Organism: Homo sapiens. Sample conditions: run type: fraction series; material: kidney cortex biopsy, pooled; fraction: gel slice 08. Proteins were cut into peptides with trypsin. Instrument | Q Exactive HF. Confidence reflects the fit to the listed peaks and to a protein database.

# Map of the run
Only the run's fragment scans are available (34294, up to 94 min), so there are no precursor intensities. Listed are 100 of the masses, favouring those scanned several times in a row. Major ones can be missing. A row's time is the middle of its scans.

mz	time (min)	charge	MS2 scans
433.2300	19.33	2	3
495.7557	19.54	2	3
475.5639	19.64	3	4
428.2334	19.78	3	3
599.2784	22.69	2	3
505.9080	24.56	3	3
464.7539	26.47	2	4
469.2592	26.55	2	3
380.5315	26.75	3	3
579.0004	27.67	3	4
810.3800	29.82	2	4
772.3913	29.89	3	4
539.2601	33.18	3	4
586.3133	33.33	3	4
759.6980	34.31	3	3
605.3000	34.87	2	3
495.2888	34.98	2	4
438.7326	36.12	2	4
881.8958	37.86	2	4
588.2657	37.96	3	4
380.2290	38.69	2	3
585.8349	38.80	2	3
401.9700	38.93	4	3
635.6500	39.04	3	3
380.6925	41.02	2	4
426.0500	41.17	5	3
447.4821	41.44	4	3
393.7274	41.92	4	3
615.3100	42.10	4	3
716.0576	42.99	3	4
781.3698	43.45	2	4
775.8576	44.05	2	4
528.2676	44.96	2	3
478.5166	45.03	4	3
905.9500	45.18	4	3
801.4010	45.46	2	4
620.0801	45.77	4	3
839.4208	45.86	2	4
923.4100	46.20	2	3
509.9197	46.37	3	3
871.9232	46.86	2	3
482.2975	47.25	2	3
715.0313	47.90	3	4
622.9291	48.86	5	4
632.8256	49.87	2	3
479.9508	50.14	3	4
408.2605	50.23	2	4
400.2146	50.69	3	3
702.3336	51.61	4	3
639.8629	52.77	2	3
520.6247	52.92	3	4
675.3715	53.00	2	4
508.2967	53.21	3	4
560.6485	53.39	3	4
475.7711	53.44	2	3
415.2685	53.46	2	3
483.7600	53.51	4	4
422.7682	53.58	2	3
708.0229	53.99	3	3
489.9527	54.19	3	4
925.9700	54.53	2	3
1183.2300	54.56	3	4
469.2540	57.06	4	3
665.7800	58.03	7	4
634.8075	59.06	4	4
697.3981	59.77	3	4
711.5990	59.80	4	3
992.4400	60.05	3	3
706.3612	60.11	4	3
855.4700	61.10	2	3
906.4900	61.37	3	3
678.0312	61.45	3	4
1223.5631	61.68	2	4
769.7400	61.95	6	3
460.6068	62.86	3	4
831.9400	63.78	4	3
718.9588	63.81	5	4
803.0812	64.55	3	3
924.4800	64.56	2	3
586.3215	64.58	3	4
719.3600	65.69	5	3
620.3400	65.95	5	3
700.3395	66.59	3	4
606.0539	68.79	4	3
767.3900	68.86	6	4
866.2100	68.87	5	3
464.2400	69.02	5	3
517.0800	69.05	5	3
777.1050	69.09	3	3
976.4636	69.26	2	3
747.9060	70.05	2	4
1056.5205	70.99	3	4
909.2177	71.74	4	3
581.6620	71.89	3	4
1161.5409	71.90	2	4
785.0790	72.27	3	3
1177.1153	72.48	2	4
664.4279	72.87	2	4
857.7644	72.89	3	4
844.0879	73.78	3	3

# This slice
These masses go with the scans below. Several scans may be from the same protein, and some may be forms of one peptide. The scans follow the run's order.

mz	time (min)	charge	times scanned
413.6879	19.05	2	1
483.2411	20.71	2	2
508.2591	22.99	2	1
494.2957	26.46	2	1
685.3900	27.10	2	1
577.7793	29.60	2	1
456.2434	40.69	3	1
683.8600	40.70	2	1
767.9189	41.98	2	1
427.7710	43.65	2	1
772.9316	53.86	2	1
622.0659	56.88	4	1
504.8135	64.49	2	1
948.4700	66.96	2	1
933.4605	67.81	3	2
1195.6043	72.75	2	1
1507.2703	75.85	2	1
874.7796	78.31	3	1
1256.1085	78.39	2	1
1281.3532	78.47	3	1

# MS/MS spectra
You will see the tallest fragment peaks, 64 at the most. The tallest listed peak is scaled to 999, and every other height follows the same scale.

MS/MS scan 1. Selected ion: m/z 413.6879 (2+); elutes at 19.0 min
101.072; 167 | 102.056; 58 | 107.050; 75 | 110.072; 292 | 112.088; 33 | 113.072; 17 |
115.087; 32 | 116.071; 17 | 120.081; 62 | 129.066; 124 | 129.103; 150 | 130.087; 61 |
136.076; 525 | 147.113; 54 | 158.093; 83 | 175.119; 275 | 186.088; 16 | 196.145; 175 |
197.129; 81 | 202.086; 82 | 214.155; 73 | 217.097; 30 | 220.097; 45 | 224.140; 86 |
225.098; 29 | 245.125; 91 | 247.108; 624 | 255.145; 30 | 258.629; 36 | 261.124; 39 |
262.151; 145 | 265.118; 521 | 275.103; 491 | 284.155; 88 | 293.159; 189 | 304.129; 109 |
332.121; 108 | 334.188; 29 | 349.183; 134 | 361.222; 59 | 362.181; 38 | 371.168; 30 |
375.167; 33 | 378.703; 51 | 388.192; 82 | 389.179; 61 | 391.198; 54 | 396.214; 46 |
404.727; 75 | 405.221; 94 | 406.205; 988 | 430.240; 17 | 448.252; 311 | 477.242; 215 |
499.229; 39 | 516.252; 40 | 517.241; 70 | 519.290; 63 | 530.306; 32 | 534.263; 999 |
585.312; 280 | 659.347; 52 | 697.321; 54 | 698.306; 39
Assignments:
  101.072 internal-GA-CO
  102.056 a1
  112.088 imm(R-NH3)
  129.066 internal-GA
  136.076 imm(Y)
  158.093 y1-NH3
  175.119 y1
  186.088 internal-GAG
  245.125 y2-NH3
  258.629 y6-H2O^2
  262.151 y2
  265.118 a2
  275.103 b2-H2O
  332.121 b3-H2O
  349.183 y3
  388.192 y4-H2O
  389.179 y4-NH3
  406.205 y4
  477.242 y5
  516.252 y6-H2O
  517.241 y6-NH3
  534.263 y6
  697.321 y7
Top candidate: EYGAGSSR (very strong, 99%)

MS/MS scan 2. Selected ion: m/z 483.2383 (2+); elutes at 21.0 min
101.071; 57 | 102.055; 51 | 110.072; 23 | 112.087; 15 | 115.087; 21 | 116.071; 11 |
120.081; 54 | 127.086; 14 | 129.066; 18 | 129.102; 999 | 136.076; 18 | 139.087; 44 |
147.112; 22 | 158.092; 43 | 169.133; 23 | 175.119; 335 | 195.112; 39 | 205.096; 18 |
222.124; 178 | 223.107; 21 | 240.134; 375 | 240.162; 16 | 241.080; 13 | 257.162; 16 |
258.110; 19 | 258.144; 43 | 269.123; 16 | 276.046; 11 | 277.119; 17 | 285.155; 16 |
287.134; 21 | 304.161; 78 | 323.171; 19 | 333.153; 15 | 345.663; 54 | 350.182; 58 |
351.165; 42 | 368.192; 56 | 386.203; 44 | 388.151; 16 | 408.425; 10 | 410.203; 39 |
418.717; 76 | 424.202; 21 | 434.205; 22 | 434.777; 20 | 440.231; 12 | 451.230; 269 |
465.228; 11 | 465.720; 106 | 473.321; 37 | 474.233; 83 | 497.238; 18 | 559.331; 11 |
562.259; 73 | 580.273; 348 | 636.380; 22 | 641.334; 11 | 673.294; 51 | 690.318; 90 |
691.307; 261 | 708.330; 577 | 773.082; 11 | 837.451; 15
Assignments:
  101.071 imm(Q)
  102.055 a1
  112.087 imm(R-NH3)
  120.081 imm(F)
  158.092 y1-NH3
  175.119 y1
  240.134 b2-H2O
  257.162 internal-KQ
  258.110 internal-QE
  258.144 b2
  277.119 internal-EF
  287.134 y2-NH3
  304.161 y2
  345.663 y5-H2O^2
  368.192 b3-H2O
  386.203 b3
  410.203 y6-NH3^2
  418.717 y6^2
  434.205 y3-NH3
  451.230 y3
  474.233 precursor-H2O^2
  497.238 b4-H2O
  562.259 y4-H2O
  580.273 y4
  690.318 y5-H2O
  691.307 y5-NH3
  708.330 y5
Top candidate: EKQEFER (very strong, 99%)

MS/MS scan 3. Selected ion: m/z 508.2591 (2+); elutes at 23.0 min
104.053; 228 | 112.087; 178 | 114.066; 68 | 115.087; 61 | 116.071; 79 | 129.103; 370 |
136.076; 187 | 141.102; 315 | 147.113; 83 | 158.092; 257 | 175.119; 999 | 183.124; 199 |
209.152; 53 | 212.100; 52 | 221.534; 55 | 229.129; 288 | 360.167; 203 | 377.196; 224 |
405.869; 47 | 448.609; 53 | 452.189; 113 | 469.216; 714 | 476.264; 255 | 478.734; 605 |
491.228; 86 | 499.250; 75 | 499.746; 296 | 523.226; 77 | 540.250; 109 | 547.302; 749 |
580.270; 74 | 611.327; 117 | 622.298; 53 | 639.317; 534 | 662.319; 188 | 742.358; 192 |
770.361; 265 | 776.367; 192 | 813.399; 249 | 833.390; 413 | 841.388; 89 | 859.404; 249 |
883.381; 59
Assignments:
  104.053 imm(M)
  112.087 imm(R-NH3)
  158.092 y1-NH3
  175.119 y1
  183.124 b1
  229.129 y2-NH3
  360.167 y3-NH3
  377.196 y3
  452.189 b4-NH3
  469.216 b4
  476.264 y4
  499.250 precursor-H2O^2
  499.746 precursor-NH3^2
  523.226 b5-NH3
  540.250 b5
  547.302 y5
  611.327 a6
  622.298 b6-NH3
  639.317 b6
  662.319 y6
  770.361 b7
  776.367 y7
  813.399 a8
  833.390 y8
  841.388 b8
Top candidate: (+26)-RGNDAVMAR (strong, 90%)

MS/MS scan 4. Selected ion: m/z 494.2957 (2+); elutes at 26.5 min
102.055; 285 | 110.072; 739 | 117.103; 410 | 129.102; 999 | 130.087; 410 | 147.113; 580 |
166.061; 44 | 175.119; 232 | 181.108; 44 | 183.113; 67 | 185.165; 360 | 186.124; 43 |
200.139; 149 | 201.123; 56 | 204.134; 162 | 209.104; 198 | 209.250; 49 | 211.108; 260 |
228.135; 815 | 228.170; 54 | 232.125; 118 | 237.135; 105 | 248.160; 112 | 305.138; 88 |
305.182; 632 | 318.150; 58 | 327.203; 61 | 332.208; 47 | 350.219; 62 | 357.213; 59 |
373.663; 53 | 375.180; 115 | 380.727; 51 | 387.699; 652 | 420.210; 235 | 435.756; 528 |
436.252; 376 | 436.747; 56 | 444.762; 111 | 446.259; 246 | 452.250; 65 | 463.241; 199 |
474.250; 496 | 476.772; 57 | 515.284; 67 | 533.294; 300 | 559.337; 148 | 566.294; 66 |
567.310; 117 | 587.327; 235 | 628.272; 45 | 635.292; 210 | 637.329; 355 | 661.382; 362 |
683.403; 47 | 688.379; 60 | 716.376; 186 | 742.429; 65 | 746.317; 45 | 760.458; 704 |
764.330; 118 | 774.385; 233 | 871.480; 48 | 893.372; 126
Assignments:
  129.102 y1-H2O
  130.087 y1-NH3
  147.113 y1
  186.124 y2-H2O
  200.139 a2
  204.134 y2
  211.108 b2-NH3
  228.135 b2
  228.170 internal-VK
  305.182 y3
  327.203 b3
  357.213 internal-KLD
  420.210 y4
  435.756 y8-H2O^2
  436.252 y8-NH3^2
  444.762 y8^2
  515.284 y5-H2O
  533.294 y5
  661.382 y6
  683.403 b6
  760.458 y7
  871.480 y8-NH3
Top candidate: VQVKLDTGK (very strong, 99%)
Likely co-fragmented peptide: RMSVIEEGDC(cam)KR (3+, m/z 493.91): y1 175.119, b3 375.180, y3 463.241, b4 474.250, y5 635.292, b6 716.376, y7 893.372

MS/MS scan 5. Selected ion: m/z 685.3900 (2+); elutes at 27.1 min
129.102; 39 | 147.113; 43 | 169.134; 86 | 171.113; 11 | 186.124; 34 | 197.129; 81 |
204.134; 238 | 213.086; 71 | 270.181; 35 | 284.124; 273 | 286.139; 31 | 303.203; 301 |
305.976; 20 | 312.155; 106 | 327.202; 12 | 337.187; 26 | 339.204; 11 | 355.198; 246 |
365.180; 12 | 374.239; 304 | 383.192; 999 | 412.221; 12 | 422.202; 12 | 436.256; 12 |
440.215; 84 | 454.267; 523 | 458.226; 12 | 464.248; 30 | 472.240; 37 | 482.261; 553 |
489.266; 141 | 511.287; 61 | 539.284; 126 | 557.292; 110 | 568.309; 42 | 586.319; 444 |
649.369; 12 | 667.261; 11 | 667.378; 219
Assignments:
  129.102 y1-H2O
  147.113 y1
  327.202 a3
  337.187 b3-H2O
  355.198 b3
  412.221 b4
  649.369 b7-H2O
  667.378 b7
Top candidate: KEPGLAAEVGSALK (strong, 90%)

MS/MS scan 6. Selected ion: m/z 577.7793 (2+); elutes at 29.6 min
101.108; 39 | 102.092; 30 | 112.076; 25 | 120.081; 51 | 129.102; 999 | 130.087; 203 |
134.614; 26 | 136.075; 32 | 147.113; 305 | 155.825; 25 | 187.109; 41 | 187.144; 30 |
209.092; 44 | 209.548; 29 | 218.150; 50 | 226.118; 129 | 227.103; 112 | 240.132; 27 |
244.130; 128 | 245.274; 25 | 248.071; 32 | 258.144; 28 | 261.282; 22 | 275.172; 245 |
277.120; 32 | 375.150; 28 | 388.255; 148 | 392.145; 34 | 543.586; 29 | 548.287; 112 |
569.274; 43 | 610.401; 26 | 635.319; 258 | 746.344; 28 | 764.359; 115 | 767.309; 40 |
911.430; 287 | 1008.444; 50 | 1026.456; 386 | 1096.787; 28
Assignments:
  101.108 a1
  120.081 imm(F)
  129.102 y1-H2O
  130.087 y1-NH3
  147.113 y1
  218.150 y2
  226.118 b2-H2O
  227.103 b2-NH3
  244.130 b2
  248.071 internal-SC(cam)
  258.144 y3-NH3
  275.172 y3
  277.120 internal-FE
  375.150 b6-H2O^2
  388.255 y4
  392.145 internal-DFE
  548.287 y5
  635.319 y6
  746.344 y7-H2O
  764.359 y7
  767.309 b6
  911.430 y8
  1008.444 b9
  1026.456 y9
Top candidate: KDFESC(cam)LGAK (very strong, 99%)

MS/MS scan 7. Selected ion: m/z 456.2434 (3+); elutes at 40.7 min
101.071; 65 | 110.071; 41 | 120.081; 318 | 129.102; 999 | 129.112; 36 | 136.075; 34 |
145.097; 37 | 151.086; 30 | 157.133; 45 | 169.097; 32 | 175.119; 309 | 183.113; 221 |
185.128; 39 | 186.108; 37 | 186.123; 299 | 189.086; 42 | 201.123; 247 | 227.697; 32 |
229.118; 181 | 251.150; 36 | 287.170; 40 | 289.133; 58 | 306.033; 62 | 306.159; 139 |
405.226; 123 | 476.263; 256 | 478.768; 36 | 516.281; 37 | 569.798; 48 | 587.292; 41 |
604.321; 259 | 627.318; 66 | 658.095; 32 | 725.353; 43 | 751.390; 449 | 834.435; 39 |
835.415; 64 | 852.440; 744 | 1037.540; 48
Assignments:
  101.071 imm(Q)
  120.081 imm(F)
  129.112 imm(R)
  175.119 y1
  186.123 internal-GK
  201.123 a2
  229.118 b2
  287.170 internal-TGK
  289.133 y2-NH3
  306.159 y2
  405.226 y3
  476.263 y4
  569.798 y10^2
  587.292 y5-NH3
  604.321 y5
  627.318 y11^2
  751.390 y6
  835.415 y7-NH3
  852.440 y7
Top candidate: LDTGKTFQAVMR (very strong, 99%)

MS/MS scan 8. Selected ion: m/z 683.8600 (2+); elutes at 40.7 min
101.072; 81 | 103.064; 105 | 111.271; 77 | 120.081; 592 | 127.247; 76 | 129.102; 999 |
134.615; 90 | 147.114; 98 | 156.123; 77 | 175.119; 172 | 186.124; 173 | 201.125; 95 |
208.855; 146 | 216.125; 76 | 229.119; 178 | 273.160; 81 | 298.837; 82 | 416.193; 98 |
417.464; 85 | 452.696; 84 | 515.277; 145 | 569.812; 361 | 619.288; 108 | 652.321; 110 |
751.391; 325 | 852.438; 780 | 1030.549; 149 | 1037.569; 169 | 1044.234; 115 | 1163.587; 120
The same neutral mass as scan 7, in a different charge state and at about the same time. Shared peaks include scan 7's b2, y1, y6, y7 and y10^2.
Assignments:
  101.072 imm(Q)
  120.081 imm(F)
  175.119 y1
  186.124 internal-GK
  201.125 a2
  229.119 b2
  515.277 b5
  569.812 y10^2
  751.391 y6
  852.438 y7
  1037.569 y9
Top candidate: LDTGKTFQAVMR (strong, 90%)

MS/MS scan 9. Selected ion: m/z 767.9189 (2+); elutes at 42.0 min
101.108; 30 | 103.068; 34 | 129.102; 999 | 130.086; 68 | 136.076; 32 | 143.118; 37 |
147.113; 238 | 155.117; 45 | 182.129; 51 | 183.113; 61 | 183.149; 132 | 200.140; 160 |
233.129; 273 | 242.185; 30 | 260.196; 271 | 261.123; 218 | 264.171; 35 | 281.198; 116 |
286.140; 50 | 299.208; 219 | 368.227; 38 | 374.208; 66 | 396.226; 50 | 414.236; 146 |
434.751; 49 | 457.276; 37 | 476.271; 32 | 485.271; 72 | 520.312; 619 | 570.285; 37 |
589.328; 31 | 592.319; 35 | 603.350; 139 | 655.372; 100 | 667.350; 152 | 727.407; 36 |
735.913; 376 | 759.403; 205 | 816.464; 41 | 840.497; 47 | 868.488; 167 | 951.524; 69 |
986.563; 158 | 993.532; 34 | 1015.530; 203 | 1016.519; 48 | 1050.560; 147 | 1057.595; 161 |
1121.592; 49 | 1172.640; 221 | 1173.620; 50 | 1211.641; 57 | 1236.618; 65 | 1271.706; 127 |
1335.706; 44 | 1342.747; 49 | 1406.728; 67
Assignments:
  101.108 a1
  129.102 y1-H2O
  130.086 y1-NH3
  136.076 imm(Y)
  147.113 y1
  182.129 b2-H2O
  183.113 b2-NH3
  200.140 b2
  233.129 internal-PY-CO
  242.185 y2-H2O
  260.196 y2
  261.123 internal-PY
  281.198 b3-H2O
  286.140 internal-AVD
  299.208 b3
  374.208 internal-PYI
  396.226 b4-H2O
  414.236 b4
  434.751 b9^2
  457.276 a5
  485.271 b5
  520.312 y4
  603.350 y5-CH4SO
  655.372 b7
  667.350 y5
  735.913 precursor-CH4SO^2
  759.403 precursor-NH3^2
  816.464 y7-CH4SO
  840.497 a9
  868.488 b9
  951.524 b10-CH4SO
  986.563 y9-CH4SO
  993.532 y8
  1015.530 b10
  1050.560 y9
  1121.592 y10
  1211.641 b12-CH4SO
  1236.618 y11
  1271.706 y12-CH4SO
  1335.706 y12
  1406.728 y13
Top candidate: KAVDAGLNVM(ox)PYIK (very strong, 99%)

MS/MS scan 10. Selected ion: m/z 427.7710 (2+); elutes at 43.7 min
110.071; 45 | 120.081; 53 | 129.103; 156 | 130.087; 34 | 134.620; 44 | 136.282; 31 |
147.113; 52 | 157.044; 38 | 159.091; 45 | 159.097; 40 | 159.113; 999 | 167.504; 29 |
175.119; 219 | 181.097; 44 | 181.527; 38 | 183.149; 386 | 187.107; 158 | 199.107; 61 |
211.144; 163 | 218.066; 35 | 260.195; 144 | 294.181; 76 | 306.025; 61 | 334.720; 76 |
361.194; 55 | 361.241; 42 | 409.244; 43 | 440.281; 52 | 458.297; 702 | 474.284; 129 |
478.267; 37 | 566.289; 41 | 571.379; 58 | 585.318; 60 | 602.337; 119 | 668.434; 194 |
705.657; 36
Assignments:
  129.103 y1-H2O
  130.087 y1-NH3
  147.113 y1
  159.113 a2
  181.097 internal-PT-H2O
  183.149 internal-PL-CO
  187.107 b2
  199.107 internal-PT
  211.144 internal-PL
  260.195 y2
  334.720 y6^2
  361.241 y3
  409.244 internal-PLPT
  440.281 y4-H2O
  458.297 y4
  571.379 y5
  668.434 y6
Top candidate: SVPLPTLK (very strong, 99%)

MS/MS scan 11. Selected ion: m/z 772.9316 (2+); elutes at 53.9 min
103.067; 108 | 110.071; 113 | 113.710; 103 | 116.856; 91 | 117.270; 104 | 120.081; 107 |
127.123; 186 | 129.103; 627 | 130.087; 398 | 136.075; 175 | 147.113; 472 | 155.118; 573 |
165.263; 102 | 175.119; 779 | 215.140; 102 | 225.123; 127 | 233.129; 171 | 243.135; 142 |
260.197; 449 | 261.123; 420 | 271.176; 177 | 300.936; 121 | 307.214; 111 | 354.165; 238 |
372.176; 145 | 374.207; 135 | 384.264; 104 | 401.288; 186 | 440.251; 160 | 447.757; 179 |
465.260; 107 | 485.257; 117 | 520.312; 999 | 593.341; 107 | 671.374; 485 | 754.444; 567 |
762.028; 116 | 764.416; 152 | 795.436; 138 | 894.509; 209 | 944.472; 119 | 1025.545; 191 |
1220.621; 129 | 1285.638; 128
Assignments:
  127.123 a1
  129.103 y1-H2O
  130.087 y1-NH3
  136.075 imm(Y)
  147.113 y1
  155.118 b1
  233.129 internal-PY-CO
  260.197 y2
  261.123 internal-PY
  307.214 b3-H2O
  374.207 internal-PYI
  440.251 b4
  447.757 b9^2
  520.312 y4
  764.416 precursor-NH3^2
  795.436 b8
  894.509 b9
  1025.545 b10
  1220.621 y11
Top candidate: (+26)-KAVDAGLNVMPYIK (weak, 45%); or another sequence or form (weak, 55%)

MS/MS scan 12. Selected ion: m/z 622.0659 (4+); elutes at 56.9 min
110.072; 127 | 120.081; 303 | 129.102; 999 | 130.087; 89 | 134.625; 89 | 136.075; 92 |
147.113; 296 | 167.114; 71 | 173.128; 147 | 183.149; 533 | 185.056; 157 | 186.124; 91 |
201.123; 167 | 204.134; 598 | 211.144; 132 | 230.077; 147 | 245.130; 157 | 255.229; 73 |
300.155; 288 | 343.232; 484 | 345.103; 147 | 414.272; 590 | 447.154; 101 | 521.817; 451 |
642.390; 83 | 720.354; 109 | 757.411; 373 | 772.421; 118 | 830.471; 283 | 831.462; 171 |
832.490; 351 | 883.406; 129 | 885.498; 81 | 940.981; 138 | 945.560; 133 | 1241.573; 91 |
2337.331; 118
Assignments:
  110.072 imm(H)
  120.081 imm(F)
  129.102 y1-H2O
  130.087 y1-NH3
  136.075 imm(Y)
  147.113 y1
  186.124 y2-H2O
  204.134 y2
  230.077 b2
  345.103 b3
  414.272 y4
  642.390 y6
  757.411 y7
  885.498 y8
  940.981 y16^2
Top candidate: DNDFIYHDRVPDLKDLDPIGK (strong, 90%)

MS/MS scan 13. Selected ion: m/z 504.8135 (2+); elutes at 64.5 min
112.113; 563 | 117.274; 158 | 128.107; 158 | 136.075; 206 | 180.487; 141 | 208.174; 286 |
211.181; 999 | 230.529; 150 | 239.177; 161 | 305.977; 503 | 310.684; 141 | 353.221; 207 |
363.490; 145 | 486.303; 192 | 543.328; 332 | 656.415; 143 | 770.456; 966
Assignments:
  353.221 b4
  656.415 y6
Top candidate: VPGVAPTLVR (weak, 60%); or another sequence or form (weak, 40%)

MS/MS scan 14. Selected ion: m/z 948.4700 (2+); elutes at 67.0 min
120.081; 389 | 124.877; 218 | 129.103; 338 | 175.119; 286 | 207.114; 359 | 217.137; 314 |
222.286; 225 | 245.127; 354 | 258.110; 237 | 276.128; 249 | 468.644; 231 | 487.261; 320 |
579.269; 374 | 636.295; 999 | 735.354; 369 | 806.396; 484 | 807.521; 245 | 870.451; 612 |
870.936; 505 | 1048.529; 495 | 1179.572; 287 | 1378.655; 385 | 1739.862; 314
Assignments:
  120.081 imm(F)
  175.119 y1
  245.127 internal-PF
  258.110 internal-AAD
  579.269 y4
  636.295 y5
  735.354 y6
  806.396 y7
  1048.529 y9
  1179.572 y10
  1378.655 y12
Top candidate: LAADFAQMELAVGPFC(cam)R (very strong, 99%)

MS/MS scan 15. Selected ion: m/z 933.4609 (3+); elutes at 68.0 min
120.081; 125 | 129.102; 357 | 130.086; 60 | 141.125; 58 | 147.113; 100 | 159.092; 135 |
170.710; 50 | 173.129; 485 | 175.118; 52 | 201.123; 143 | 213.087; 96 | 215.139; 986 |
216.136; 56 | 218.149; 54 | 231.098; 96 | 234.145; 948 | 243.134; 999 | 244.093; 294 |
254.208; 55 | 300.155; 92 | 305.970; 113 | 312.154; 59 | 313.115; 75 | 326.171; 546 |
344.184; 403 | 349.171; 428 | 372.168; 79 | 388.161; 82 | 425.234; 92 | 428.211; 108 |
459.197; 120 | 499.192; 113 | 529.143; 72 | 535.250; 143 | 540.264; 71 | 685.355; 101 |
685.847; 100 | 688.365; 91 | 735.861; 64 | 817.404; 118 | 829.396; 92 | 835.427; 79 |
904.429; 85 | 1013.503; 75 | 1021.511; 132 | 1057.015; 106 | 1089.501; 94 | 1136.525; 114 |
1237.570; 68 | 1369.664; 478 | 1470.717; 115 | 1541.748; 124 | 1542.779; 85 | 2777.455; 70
Assignments:
  120.081 imm(F)
  129.102 y1-H2O
  130.086 y1-NH3
  147.113 y1
  159.092 imm(W)
  173.129 internal-TV-CO
  201.123 internal-TV
  213.087 internal-ET-H2O
  215.139 a2
  216.136 y2-H2O
  231.098 internal-ET
  234.145 y2
  243.134 b2
  244.093 internal-NE
  326.171 b3-H2O
  344.184 b3
  349.171 y3
  372.168 internal-WNA
  388.161 internal-SWN
  425.234 b4-H2O
  428.211 internal-PSDK
  459.197 internal-SWNA
  535.250 y4
  540.264 b5-NH3
  685.355 y11^2
  688.365 internal-PSDKLF
  735.861 y12^2
  829.396 y6
  1013.503 y17^2
  1057.015 y18^2
  1369.664 y11
  1470.717 y12
  1541.748 y13
Top candidate: IETVNESWNALATPSDKLFFWN(deam)SK (very strong, 99%)

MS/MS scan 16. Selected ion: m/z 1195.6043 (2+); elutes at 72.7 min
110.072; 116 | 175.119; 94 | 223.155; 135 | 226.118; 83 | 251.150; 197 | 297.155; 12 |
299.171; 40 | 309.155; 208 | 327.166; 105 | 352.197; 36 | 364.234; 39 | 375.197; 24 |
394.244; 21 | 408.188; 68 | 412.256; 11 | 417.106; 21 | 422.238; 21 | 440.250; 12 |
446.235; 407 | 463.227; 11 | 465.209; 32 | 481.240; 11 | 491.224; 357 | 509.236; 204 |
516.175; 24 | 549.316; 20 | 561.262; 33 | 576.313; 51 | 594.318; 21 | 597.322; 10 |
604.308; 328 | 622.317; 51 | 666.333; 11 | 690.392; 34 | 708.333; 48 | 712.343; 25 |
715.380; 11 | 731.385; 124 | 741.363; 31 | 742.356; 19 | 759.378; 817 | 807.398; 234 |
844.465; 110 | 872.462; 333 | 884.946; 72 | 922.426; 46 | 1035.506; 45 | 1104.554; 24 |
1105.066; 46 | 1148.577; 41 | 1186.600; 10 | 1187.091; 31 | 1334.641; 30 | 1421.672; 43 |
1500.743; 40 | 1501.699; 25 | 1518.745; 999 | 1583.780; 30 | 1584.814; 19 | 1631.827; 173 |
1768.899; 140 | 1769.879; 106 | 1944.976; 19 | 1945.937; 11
Assignments:
  110.072 imm(H)
  175.119 y1
  223.155 internal-IH-CO
  226.118 internal-PQ
  251.150 internal-IH
  297.155 internal-APQ
  309.155 internal-PQT-H2O
  327.166 internal-PQT
  352.197 internal-TIH
  364.234 internal-IHL
  375.197 y3
  408.188 b4
  440.250 internal-PQTI
  446.235 y4
  481.240 a5
  491.224 b5-H2O
  509.236 b5
  561.262 y5
  597.322 internal-PSGEIL
  604.308 b6-H2O
  622.317 b6
  690.392 internal-PQTIHL
  708.333 y6
  731.385 a7
  741.363 b7-H2O
  742.356 b7-NH3
  759.378 b7
  807.398 y7
  844.465 a8
  872.462 b8
  884.946 y16^2
  922.426 y8
  1035.506 y9
  1104.554 y20^2
  1148.577 y10
  1186.600 precursor-H2O^2
  1187.091 precursor-NH3^2
  1334.641 y12
  1421.672 y13
  1500.743 y14-H2O
  1501.699 y14-NH3
  1518.745 y14
  1583.780 b15
  1631.827 y15
  1768.899 y16
  1944.976 b18
Top candidate: (pyro)-QAPQTIHLPSGEILDVFDAAER (very strong, 99%)

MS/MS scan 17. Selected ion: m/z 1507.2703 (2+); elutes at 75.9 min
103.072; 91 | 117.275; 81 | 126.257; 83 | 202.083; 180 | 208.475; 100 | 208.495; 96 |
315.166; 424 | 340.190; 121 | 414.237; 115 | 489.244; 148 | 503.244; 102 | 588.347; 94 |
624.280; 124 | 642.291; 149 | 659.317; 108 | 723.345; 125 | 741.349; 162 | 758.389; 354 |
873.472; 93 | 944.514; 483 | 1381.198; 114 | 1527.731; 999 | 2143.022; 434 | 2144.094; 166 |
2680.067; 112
Assignments:
  202.083 b2
  315.166 b3
  414.237 b4
  489.244 y4
  642.291 b7-NH3
  659.317 b7
  741.349 b8-NH3
  758.389 b8
  873.472 y8
  944.514 y9
  1527.731 y15
Top candidate: SNLVGMGVIPLEYLPGENADALGLTGQER (strong, 90%)

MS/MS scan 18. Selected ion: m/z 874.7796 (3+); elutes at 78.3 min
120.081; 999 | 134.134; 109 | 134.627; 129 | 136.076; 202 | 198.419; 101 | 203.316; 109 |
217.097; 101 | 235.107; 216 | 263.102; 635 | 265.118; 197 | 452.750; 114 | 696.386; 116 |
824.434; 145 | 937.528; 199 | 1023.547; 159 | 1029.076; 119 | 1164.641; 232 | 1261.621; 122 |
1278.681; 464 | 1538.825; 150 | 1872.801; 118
Assignments:
  120.081 imm(F)
  136.076 imm(Y)
  235.107 a2
  263.102 b2
  696.386 y12^2
  824.434 y6
  1164.641 y10
  1278.681 y11
  1538.825 y13
Top candidate: FDTDVELTYFLNGGILNYMIRK (strong, 90%)

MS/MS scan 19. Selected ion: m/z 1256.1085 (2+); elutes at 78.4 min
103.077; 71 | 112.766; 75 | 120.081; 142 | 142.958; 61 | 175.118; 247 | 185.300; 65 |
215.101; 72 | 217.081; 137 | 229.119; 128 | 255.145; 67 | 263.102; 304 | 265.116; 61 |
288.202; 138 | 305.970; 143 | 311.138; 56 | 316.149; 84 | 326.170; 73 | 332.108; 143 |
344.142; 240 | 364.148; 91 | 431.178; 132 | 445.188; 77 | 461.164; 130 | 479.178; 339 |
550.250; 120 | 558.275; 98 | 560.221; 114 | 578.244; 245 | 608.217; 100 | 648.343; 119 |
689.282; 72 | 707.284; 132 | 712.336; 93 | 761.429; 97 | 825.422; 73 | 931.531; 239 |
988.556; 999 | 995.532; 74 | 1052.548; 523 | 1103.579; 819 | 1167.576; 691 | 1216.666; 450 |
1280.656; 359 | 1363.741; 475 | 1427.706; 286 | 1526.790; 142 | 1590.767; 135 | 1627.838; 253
Compared with scan 18, this peptide measures about 111.11 Da lighter. Recurring here: that scan's b2. Shifted by that mass: scan 18's y11 to 1167.576 (y10 here), y13 to 1427.706 (y12 here).
Assignments:
  120.081 imm(F)
  175.118 y1
  263.102 b2
  288.202 y2
  316.149 internal-TDV
  332.108 internal-DTD
  344.142 internal-DVE
  364.148 b3
  431.178 internal-DTDV
  445.188 internal-TDVE
  461.164 b4-H2O
  479.178 b4
  550.250 a5
  578.244 b5
  648.343 y5-CH4SO
  689.282 b6-H2O
  707.284 b6
  712.336 y5
  761.429 y6-CH4SO
  825.422 y6
  931.531 y8-CH4SO
  988.556 y9-CH4SO
  995.532 y8
  1052.548 y9
  1103.579 y10-CH4SO
  1167.576 y10
  1216.666 y11-CH4SO
  1280.656 y11
  1427.706 y12
  1526.790 y13-CH4SO
  1590.767 y13
  1627.838 y14-CH4SO
Top candidate: FDTDVELTYFLN(deam)GGILNYM(ox)IR (very strong, 99%)

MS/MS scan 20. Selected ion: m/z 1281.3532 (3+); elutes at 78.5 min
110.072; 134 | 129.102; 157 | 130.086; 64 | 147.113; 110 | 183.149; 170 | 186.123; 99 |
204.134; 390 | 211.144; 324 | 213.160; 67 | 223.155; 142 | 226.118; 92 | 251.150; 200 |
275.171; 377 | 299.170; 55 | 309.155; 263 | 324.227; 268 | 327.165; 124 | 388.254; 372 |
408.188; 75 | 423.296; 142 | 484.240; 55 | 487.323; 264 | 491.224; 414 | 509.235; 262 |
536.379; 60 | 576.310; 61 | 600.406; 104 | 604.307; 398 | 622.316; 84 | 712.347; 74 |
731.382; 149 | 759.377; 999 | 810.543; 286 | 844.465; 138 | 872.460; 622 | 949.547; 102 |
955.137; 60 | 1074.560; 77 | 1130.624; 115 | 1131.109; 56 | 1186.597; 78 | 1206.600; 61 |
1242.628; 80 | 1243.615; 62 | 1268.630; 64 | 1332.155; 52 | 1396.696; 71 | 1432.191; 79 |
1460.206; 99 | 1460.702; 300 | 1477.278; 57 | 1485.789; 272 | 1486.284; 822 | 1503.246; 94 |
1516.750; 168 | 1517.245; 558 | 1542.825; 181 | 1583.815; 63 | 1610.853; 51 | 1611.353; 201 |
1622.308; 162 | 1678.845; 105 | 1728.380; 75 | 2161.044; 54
Compared with scan 16, the neutral mass is about 1451.84 Da heavier. Recurring here: scan 16's b4, b5, b6, b7, b8 and b15.
Assignments:
  110.072 imm(H)
  129.102 y1-H2O
  130.086 y1-NH3
  147.113 y1
  183.149 internal-LP-CO
  186.123 y2-H2O
  204.134 y2
  211.144 internal-LP
  213.160 internal-IV
  223.155 internal-IH-CO
  226.118 internal-PQ
  251.150 internal-IH
  275.171 y3
  309.155 internal-PQT-H2O
  324.227 internal-LPL
  327.165 internal-PQT
  388.254 y4
  408.188 b4
  423.296 internal-PLIV
  484.240 internal-PSGEI
  487.323 y5
  491.224 b5-H2O
  509.235 b5
  536.379 internal-PLIVL
  600.406 y6
  604.307 b6-H2O
  622.316 b6
  731.382 a7
  759.377 b7
  810.543 y8
  844.465 a8
  872.460 b8
  949.547 y18^2
  1186.597 b22^2
  1332.155 b24^2
  1460.206 b27^2
  1460.702 b27^2 13C
  1477.278 y28-NH3^2
  1485.789 y28^2
  1486.284 y28^2 13C
  1516.750 b28^2
  1517.245 b28^2 13C
  1583.815 b15
Top candidate: (pyro)-QAPQTIHLPSGEILDVFDAAERYQQAGLPLIVLAGK (very strong, 99%)

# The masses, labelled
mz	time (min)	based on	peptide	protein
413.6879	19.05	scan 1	EYGAGSSR	ACO1
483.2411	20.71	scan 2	EKQEFER	UBTF
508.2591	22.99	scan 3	(+26)-RGNDAVMAR	ACO1
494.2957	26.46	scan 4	VQVKLDTGK	ACO1
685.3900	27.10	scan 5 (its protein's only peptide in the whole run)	KEPGLAAEVGSALK	PNMA8A (rests on one peptide)
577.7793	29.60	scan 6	KDFESC(cam)LGAK	ACO1
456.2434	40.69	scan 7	LDTGKTFQAVMR	ACO1
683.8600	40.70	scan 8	LDTGKTFQAVMR	ACO1
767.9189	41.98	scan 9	KAVDAGLNVM(ox)PYIK	ACO1
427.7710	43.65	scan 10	SVPLPTLK	TOX4
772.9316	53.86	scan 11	(+26)-KAVDAGLNVMPYIK (only a guess)	ACO1, if the peptide is right
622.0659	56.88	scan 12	DNDFIYHDRVPDLKDLDPIGK	PDCD6IP
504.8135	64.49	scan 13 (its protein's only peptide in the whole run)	VPGVAPTLVR (uncertain)	WT1, if the peptide is right (rests on one peptide)
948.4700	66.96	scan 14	LAADFAQMELAVGPFC(cam)R	COG5
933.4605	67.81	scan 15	IETVNESWNALATPSDKLFFWN(deam)SK	ACO1
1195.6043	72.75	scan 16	(pyro)-QAPQTIHLPSGEILDVFDAAER	ACO1
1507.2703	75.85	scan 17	SNLVGMGVIPLEYLPGENADALGLTGQER	ACO1
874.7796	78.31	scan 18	FDTDVELTYFLNGGILNYMIRK	ACO1
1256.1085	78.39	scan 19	FDTDVELTYFLN(deam)GGILNYM(ox)IR	ACO1
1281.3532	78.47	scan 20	(pyro)-QAPQTIHLPSGEILDVFDAAERYQQAGLPLIVLAGK	ACO1

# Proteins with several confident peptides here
- Scans 1, 3, 4, 6, 7, 8, 9, 15, 16, 17, 18, 19 and 20: 12 peptides of Cytoplasmic aconitate hydratase (ACO1, P21399). These scans cover residues 387-396, 455-468, 616-639, 713-721, 737-780, 806-834 and 849-886 of its 889 residues. Scan 11 may belong here too.